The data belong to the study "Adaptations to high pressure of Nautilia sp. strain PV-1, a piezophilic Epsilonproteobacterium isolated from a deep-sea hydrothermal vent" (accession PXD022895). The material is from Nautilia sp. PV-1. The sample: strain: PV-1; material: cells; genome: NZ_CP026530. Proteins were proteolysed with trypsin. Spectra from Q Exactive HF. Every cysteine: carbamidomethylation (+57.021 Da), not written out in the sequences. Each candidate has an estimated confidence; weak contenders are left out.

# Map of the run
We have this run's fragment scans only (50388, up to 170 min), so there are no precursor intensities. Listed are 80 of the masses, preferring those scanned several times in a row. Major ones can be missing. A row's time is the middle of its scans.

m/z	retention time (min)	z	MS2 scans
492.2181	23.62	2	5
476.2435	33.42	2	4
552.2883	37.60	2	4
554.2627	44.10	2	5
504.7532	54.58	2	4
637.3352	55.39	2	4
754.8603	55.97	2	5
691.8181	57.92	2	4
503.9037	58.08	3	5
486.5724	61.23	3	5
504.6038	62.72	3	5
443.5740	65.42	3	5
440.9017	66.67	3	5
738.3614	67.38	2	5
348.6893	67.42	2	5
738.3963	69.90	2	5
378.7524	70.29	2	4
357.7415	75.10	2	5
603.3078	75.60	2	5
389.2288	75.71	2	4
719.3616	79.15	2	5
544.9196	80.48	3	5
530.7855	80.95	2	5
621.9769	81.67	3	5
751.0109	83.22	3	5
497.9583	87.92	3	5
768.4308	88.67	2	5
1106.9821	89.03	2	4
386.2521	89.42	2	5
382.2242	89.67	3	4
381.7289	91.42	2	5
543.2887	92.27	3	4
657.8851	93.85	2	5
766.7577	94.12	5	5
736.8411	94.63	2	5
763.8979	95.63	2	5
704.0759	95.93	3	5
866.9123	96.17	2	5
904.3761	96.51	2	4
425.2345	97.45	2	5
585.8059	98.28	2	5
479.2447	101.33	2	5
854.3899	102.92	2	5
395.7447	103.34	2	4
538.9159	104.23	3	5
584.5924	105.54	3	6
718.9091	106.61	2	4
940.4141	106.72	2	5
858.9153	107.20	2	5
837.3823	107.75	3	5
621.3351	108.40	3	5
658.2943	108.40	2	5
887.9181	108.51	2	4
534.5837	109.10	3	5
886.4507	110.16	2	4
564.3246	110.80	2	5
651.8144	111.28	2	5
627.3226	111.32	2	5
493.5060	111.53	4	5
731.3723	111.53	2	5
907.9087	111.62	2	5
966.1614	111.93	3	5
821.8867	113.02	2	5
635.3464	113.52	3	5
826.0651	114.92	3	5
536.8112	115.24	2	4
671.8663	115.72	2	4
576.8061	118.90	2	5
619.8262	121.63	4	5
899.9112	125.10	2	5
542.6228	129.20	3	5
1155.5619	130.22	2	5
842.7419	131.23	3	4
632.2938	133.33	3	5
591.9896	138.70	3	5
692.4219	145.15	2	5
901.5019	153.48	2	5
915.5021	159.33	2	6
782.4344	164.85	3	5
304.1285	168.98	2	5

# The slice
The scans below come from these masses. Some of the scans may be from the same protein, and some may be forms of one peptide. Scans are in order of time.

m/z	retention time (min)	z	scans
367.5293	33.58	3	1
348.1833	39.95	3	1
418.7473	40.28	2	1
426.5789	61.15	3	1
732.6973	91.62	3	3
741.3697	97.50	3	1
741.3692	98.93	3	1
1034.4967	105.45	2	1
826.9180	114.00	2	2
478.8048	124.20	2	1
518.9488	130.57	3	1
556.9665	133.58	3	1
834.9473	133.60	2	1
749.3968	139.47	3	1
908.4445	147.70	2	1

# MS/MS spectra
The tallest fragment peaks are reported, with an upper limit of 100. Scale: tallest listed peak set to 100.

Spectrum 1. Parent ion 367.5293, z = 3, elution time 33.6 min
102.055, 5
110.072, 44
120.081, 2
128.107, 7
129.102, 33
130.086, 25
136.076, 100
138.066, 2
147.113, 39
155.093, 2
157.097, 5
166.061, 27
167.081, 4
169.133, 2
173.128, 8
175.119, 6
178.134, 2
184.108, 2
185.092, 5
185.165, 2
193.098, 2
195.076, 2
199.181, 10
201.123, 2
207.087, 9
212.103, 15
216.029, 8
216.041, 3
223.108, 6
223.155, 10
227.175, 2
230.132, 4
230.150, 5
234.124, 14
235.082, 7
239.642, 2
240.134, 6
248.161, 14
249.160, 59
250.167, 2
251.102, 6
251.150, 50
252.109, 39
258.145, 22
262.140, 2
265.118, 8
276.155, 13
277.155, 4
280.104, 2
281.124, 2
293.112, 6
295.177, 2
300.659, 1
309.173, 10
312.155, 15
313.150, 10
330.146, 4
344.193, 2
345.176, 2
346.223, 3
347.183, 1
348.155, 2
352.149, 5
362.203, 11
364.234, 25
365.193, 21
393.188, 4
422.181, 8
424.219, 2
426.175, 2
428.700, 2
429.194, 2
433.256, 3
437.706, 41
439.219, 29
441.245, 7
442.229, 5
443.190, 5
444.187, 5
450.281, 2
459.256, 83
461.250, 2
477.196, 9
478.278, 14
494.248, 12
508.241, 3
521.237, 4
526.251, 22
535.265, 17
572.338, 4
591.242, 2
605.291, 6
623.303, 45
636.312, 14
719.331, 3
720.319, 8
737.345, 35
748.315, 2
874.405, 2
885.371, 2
Explained peaks: no ion series assigned
Top candidate: unassigned

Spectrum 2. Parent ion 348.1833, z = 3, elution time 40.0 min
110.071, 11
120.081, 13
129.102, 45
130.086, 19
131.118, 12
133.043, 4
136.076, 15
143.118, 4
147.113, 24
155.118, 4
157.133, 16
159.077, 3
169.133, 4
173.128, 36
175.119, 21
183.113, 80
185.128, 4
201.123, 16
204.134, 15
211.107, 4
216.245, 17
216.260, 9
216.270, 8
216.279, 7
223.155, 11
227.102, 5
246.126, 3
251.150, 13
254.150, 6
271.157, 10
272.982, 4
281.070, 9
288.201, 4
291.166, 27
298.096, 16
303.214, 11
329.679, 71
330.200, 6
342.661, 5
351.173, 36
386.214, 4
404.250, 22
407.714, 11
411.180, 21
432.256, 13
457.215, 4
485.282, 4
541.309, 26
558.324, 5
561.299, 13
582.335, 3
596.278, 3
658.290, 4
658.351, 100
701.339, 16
Explained peaks:
147.11,y1
204.13,y2
291.17,y3
404.25,y4
541.31,y5
271.16,y5++
701.34,y6
351.17,y6++
407.71,y7++
129.10,y1-H2O
130.09,y1-NH3
342.66,y6-NH3++
211.11,b2-H2O
201.12,a2
411.18,internal LCH
110.07,imm(H)
133.04,imm(C(cam))
Top candidate: EVLCHISGK
Certainty: 99%
Protein: Translation initiation factor IF-1 (infA, B9L6L2, Nautilia profundicola)

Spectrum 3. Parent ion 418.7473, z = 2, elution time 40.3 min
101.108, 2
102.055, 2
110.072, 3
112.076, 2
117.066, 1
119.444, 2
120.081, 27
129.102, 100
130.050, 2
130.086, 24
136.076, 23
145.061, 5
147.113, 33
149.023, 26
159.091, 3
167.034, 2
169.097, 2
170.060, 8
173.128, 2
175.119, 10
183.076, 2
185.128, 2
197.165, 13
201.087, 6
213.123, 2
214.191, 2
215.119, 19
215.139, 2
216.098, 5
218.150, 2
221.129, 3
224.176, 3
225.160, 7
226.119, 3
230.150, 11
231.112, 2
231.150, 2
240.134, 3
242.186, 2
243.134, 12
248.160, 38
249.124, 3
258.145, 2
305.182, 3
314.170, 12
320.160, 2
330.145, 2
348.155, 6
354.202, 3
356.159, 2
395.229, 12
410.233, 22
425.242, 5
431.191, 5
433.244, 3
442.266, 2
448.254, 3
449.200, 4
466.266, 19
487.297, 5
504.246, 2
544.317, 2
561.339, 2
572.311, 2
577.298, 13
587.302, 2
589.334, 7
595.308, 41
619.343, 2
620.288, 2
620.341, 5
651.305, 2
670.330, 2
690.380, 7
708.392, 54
Explained peaks:
147.11,y1
248.16,y2
395.23,y3
466.27,y4
595.31,y5
708.39,y6
242.19,b2
442.27,b4
589.33,b5
690.38,b6
129.10,y1-H2O
130.09,y1-NH3
230.15,y2-H2O
448.25,y4-H2O
577.30,y5-H2O
224.18,b2-H2O
225.16,b2-NH3
354.20,b3-NH3
425.24,b4-NH3
213.12,b4-NH3++
572.31,b5-NH3
101.11,a1
214.19,a2
561.34,a5
410.23,precursor-NH3++
183.08,internal EA-H2O
201.09,internal EA
215.14,internal LE-CO
221.13,internal FT-CO
231.11,internal FT-H2O
243.13,internal LE
249.12,internal FT
314.17,internal LEA
320.16,internal AFT
330.15,internal EAF-H2O
348.16,internal EAF
449.20,internal EAFT
102.06,imm(E)
120.08,imm(F)
Top candidate: KLEAFTK
Certainty: 99%
Protein: Phosphoenolpyruvate carboxykinase (ATP) (pckA, B9L7B9, Nautilia profundicola)

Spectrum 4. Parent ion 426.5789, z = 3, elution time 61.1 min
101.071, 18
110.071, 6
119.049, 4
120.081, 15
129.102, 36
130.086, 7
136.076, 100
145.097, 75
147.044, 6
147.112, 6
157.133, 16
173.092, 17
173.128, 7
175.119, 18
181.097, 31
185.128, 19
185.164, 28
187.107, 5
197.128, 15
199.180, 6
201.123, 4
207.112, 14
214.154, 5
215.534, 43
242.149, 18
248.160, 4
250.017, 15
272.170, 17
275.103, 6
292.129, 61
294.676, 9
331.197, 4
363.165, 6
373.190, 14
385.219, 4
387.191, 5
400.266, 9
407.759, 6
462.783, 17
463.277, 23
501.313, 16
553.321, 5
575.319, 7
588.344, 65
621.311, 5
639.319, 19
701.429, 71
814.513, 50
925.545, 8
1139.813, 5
Explained peaks:
175.12,y1
272.17,y2
400.27,y3
501.31,y4
588.34,y5
294.68,y5++
701.43,y6
814.51,y7
407.76,y7++
553.32,y9++
173.09,b2
925.55,y8-NH3
462.78,y8-H2O++
463.28,y8-NH3++
145.10,a2
173.13,internal LS-CO
201.12,internal LS
214.15,internal QI-CO
242.15,internal QI
292.13,internal YQ
363.17,internal AYQ
101.07,imm(Q)
136.08,imm(Y)
Top candidate: TAYQILSTKPR
Certainty: 99%
Protein: TPR repeat protein (NAMH_1186, B9LAC2, Nautilia profundicola)

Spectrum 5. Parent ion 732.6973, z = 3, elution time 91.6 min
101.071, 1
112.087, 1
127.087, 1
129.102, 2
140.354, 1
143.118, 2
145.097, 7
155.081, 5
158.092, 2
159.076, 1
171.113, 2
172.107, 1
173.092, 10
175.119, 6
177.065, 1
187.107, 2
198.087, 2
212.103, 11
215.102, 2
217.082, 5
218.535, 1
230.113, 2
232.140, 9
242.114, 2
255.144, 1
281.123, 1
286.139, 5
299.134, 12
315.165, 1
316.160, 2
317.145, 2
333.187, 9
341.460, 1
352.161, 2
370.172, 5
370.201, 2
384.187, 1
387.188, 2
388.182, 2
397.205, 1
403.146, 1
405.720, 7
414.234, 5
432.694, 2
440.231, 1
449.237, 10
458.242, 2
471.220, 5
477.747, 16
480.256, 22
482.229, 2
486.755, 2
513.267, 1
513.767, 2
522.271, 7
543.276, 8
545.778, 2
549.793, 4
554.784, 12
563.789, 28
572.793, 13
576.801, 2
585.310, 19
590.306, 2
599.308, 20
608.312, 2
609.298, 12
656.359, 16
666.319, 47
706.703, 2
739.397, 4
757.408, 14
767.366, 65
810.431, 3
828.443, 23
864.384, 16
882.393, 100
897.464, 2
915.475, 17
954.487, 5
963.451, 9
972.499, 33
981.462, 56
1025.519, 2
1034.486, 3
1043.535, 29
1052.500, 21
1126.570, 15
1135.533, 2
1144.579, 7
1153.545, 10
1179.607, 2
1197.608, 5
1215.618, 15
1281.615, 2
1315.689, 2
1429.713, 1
Explained peaks:
175.12,y1
232.14,y2
333.19,y3
480.26,y4
609.30,y5
666.32,y6
767.37,y7
384.19,y7++
882.39,y8
981.46,y9
1052.50,y10
1153.55,y11
1281.62,y13
1034.49,y21++
315.17,b3
414.23,b4
543.28,b5
656.36,b6
757.41,b7
828.44,b8
915.48,b9
458.24,b9++
972.50,b10
486.76,b10++
1043.54,b11
522.27,b11++
1144.58,b12
572.79,b12++
1215.62,b13
608.31,b13++
1429.71,b15
158.09,y1-NH3
316.16,y3-NH3
864.38,y8-H2O
432.69,y8-H2O++
963.45,y9-H2O
482.23,y9-H2O++
1135.53,y11-H2O
397.21,b4-NH3
739.40,b7-H2O
370.20,b7-H2O++
810.43,b8-H2O
405.72,b8-H2O++
897.46,b9-H2O
449.24,b9-H2O++
954.49,b10-H2O
477.75,b10-H2O++
1025.52,b11-H2O
513.27,b11-H2O++
1126.57,b12-H2O
563.79,b12-H2O++
1197.61,b13-H2O
599.31,b13-H2O++
143.12,internal AV-CO
145.10,internal TA-CO
155.08,internal TA-H2O
159.08,internal AS
171.11,internal AV
173.09,internal TA
187.11,internal VD-CO
212.10,internal GAT-H2O
215.10,internal VD
217.08,internal DT
230.11,internal GAT
286.14,internal GEV
317.15,internal TASG
387.19,internal TAVD
403.15,internal DTGE
112.09,imm(R-NH3)
513.77,b11-H2O++ isotope
Top candidate: KGEVELTASGATAVDTGEFTGR
Certainty: 99%
Protein: Phosphoenolpyruvate carboxykinase (ATP) (pckA, B9L7B9, Nautilia profundicola)

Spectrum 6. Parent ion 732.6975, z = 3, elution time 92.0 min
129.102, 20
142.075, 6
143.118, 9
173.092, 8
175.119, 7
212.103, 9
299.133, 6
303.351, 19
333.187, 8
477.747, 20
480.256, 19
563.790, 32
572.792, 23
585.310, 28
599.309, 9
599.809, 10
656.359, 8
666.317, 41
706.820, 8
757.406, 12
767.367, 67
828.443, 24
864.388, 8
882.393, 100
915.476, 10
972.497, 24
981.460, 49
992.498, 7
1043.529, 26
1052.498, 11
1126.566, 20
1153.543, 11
The same precursor as scan 5 and at about the same time. The peaks in common include scan 5's y3, y4, y6, y7, y8, y9, y10 and y11.
Explained peaks:
175.12,y1
333.19,y3
480.26,y4
666.32,y6
767.37,y7
882.39,y8
981.46,y9
1052.50,y10
1153.54,y11
656.36,b6
757.41,b7
828.44,b8
915.48,b9
972.50,b10
1043.53,b11
572.79,b12++
864.39,y8-H2O
477.75,b10-H2O++
1126.57,b12-H2O
563.79,b12-H2O++
599.31,b13-H2O++
173.09,internal TA
599.81,b13-H2O++ isotope
Top candidate: KGEVELTASGATAVDTGEFTGR
Certainty: 99%
Protein: Phosphoenolpyruvate carboxykinase (ATP) (pckA, B9L7B9, Nautilia profundicola)

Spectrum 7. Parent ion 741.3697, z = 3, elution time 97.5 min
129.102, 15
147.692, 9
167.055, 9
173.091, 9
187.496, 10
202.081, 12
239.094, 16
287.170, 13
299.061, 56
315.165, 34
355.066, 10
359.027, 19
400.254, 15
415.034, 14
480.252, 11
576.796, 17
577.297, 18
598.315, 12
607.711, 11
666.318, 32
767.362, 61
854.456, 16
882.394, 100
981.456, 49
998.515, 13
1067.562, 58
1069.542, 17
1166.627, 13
Explained peaks: no ion series assigned
Top candidate: unassigned

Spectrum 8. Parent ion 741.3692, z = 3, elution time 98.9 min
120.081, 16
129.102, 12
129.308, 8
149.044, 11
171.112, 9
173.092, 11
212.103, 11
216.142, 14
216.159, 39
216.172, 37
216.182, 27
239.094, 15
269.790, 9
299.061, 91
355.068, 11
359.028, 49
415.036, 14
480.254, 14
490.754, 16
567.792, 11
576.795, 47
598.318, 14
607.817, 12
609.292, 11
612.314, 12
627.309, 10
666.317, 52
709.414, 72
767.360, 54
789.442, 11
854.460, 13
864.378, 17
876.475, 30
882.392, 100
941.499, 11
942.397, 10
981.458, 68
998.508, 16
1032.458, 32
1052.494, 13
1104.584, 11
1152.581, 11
Explained peaks: no ion series assigned
Top candidate: not identified

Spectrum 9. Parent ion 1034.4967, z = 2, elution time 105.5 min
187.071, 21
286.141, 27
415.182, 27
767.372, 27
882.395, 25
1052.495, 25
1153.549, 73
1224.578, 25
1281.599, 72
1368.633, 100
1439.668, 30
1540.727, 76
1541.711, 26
Relative to scan 5, this peptide measures about 128.09 Da lighter. Recurring here: scan 5's y7, y8, y10, y11 and y13. Moved by the same mass: that scan's b3 to 187.07 (b2 here), b4 to 286.14 (b3 here), b5 to 415.18 (b4 here).
Explained peaks:
767.37,y7
882.40,y8
1052.50,y10
1153.55,y11
1224.58,y12
1281.60,y13
1368.63,y14
1439.67,y15
1540.73,y16
187.07,b2
286.14,b3
415.18,b4
Top candidate: GEVELTASGATAVDTGEFTGR
Certainty: 99%
Protein: Phosphoenolpyruvate carboxykinase (ATP) (pckA, B9L7B9, Nautilia profundicola)

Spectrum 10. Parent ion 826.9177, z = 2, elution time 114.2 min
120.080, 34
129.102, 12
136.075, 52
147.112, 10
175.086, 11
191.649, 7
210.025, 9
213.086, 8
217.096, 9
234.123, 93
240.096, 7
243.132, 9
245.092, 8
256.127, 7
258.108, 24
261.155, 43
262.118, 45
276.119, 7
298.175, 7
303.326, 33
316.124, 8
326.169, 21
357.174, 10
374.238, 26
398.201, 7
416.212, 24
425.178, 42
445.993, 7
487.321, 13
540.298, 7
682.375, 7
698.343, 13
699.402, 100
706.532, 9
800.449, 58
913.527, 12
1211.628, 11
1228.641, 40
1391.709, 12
Explained peaks: no ion series assigned
Top candidate: unassigned

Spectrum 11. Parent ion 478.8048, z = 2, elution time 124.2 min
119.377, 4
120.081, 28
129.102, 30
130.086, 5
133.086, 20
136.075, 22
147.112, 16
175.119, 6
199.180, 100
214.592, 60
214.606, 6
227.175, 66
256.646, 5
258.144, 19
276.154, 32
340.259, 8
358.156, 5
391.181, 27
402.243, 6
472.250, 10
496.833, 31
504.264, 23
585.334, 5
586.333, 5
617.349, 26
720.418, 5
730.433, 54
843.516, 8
Explained peaks:
147.11,y1
276.15,y2
391.18,y3
504.26,y4
617.35,y5
730.43,y6
843.52,y7
227.18,b2
340.26,b3
129.10,y1-H2O
130.09,y1-NH3
258.14,y2-H2O
199.18,a2
Top candidate: LLILIDEK
Certainty: 99%
Protein: TPR repeat protein (NAMH_1186, B9LAC2, Nautilia profundicola)

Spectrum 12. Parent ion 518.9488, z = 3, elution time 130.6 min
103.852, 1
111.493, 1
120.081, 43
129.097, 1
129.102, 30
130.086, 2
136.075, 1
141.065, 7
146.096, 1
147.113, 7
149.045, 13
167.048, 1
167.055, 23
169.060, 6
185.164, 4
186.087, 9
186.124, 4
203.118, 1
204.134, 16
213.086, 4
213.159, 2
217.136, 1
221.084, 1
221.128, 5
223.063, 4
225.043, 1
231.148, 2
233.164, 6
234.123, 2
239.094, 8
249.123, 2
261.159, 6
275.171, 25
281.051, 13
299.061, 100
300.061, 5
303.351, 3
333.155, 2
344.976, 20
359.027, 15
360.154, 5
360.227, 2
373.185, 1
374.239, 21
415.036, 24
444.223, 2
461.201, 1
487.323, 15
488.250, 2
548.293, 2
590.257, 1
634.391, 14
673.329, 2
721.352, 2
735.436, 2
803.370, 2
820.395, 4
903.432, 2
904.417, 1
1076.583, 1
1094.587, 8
Explained peaks:
147.11,y1
204.13,y2
275.17,y3
374.24,y4
487.32,y5
634.39,y6
735.44,y7
1094.59,y10
186.09,b2
333.16,b3
673.33,b6
820.40,b7
129.10,y1-H2O
130.09,y1-NH3
186.12,y2-H2O
1076.58,y10-H2O
169.06,b2-NH3
444.22,b4-NH3
803.37,b7-NH3
903.43,b8-H2O
904.42,b8-NH3
360.15,internal PDF
360.23,internal FLV
461.20,internal PDFT
488.25,internal FKPD
721.35,internal PDFTFL
120.08,imm(F)
Top candidate: ANFKPDFTFLVAGK
Certainty: 99%
Protein: Phosphoenolpyruvate carboxykinase (ATP) (pckA, B9L7B9, Nautilia profundicola)

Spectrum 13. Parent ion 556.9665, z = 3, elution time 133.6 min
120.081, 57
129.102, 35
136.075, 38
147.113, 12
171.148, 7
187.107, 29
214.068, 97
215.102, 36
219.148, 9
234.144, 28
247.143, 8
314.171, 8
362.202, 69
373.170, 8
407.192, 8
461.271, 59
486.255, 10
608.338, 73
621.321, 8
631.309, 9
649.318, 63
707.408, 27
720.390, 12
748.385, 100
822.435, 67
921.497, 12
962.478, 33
Explained peaks:
147.11,y1
234.14,y2
362.20,y4
461.27,y5
608.34,y6
707.41,y7
822.44,y8
921.50,y9
373.17,b3
486.26,b4
649.32,b5
748.39,b6
962.48,b8
129.10,y1-H2O
631.31,b5-H2O
621.32,a5
720.39,a6
187.11,internal VD-CO
215.10,internal VD
219.15,internal VF-CO
247.14,internal VF
314.17,internal VVD
120.08,imm(F)
136.08,imm(Y)
Top candidate: KDELYVVDVFVGASK
Certainty: 99%
Protein: Phosphoenolpyruvate carboxykinase (ATP) (pckA, B9L7B9, Nautilia profundicola)

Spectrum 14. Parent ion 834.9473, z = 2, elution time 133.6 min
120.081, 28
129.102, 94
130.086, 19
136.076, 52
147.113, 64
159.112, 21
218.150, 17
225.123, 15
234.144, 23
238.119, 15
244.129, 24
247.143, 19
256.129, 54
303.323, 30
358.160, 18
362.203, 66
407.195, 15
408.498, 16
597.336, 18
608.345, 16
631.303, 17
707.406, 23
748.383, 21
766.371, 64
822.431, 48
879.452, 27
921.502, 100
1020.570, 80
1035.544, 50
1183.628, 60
The same neutral mass as scan 13, in a different charge state and at about the same time. Recurring here: scan 13's b6, y1, y2, y4, y7, y8 and y9.
Explained peaks:
147.11,y1
234.14,y2
362.20,y4
707.41,y7
822.43,y8
921.50,y9
1020.57,y10
1183.63,y11
244.13,b2
748.38,b6
129.10,y1-H2O
130.09,y1-NH3
631.30,b5-H2O
247.14,internal VF
358.16,internal DEL
120.08,imm(F)
136.08,imm(Y)
Top candidate: KDELYVVDVFVGASK
Certainty: 99%
Protein: Phosphoenolpyruvate carboxykinase (ATP) (pckA, B9L7B9, Nautilia profundicola)

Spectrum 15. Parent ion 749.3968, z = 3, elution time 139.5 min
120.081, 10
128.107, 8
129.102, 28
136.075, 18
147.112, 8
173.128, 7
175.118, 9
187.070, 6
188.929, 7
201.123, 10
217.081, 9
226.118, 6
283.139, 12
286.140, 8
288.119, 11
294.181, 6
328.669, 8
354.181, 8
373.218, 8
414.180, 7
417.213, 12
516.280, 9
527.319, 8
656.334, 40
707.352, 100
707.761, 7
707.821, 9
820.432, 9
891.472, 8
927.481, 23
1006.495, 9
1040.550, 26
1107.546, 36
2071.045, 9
Explained peaks:
147.11,y1
294.18,y2
707.35,y6
354.18,y6++
820.43,y7
891.47,y8
1006.50,y9
1107.55,y10
527.32,b5
927.48,b9
1040.55,b10
129.10,y1-H2O
173.13,internal VT-CO
187.07,internal DA
201.12,internal VT
217.08,internal TD
283.14,internal PNA
286.14,internal DGI
288.12,internal TDA
414.18,internal PNAM
120.08,imm(F)
Top candidate: AKDVLEVDGIVTDALPNAMFK
Certainty: 99%
Protein: Translation initiation factor IF-1 (infA, B9L6L2, Nautilia profundicola)

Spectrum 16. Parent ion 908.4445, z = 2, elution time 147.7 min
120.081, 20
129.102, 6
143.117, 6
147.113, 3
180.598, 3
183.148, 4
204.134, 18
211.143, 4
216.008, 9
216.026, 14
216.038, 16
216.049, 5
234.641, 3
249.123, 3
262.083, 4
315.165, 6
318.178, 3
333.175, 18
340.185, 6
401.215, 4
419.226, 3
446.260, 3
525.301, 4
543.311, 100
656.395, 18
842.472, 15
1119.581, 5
Explained peaks:
147.11,y1
204.13,y2
333.18,y3
446.26,y4
543.31,y5
656.40,y6
842.47,y7
1119.58,y9
318.18,b3
419.23,b4
129.10,y1-H2O
315.17,y3-H2O
525.30,y5-H2O
401.22,b4-H2O
143.12,a2
183.15,internal LP-CO
211.14,internal LP
249.12,internal FT
262.08,internal M[Oxidation]N
340.19,internal PLE
120.08,imm(F)
Top candidate: GIFTMM[Oxidation]NYWLPLEGK
Certainty: 60%
Could also be: GIFTM[Oxidation]MNYWLPLEGK (confidence 40%)
Protein: Phosphoenolpyruvate carboxykinase (ATP) (pckA, B9L7B9, Nautilia profundicola)

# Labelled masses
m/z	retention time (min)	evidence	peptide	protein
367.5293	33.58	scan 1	unassigned	-
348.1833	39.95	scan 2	EVLCHISGK	infA
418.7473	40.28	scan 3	KLEAFTK	pckA
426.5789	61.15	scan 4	TAYQILSTKPR	TPR repeat protein (B9LAC2)
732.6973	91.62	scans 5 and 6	KGEVELTASGATAVDTGEFTGR	pckA
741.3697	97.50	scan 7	unassigned	-
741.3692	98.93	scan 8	unassigned	-
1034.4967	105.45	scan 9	GEVELTASGATAVDTGEFTGR	pckA
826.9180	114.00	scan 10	unassigned	-
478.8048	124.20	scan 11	LLILIDEK	TPR repeat protein (B9LAC2)
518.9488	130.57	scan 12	ANFKPDFTFLVAGK	pckA
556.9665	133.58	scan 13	KDELYVVDVFVGASK	pckA
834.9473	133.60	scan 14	KDELYVVDVFVGASK	pckA
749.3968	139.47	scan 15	AKDVLEVDGIVTDALPNAMFK	infA
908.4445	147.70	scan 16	GIFTMM[Oxidation]NYWLPLEGK (site uncertain)	pckA

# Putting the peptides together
- Scans 2 and 15: 2 peptides of Translation initiation factor IF-1 (infA, B9L6L2, Nautilia profundicola). These scans cover residues 2-22 and 31-39 of its 72 residues.
- Scans 3, 5, 6, 9, 12, 13, 14 and 16: 6 peptides of Phosphoenolpyruvate carboxykinase (ATP) (pckA, B9L7B9, Nautilia profundicola). These scans cover residues 31-52, 85-91, 97-111, 143-156 and 196-210 of its 525 residues.
- Scans 4 and 11: 2 peptides of TPR repeat protein (NAMH_1186, B9LAC2, Nautilia profundicola). These scans cover residues 116-126 and 133-140 of its 322 residues.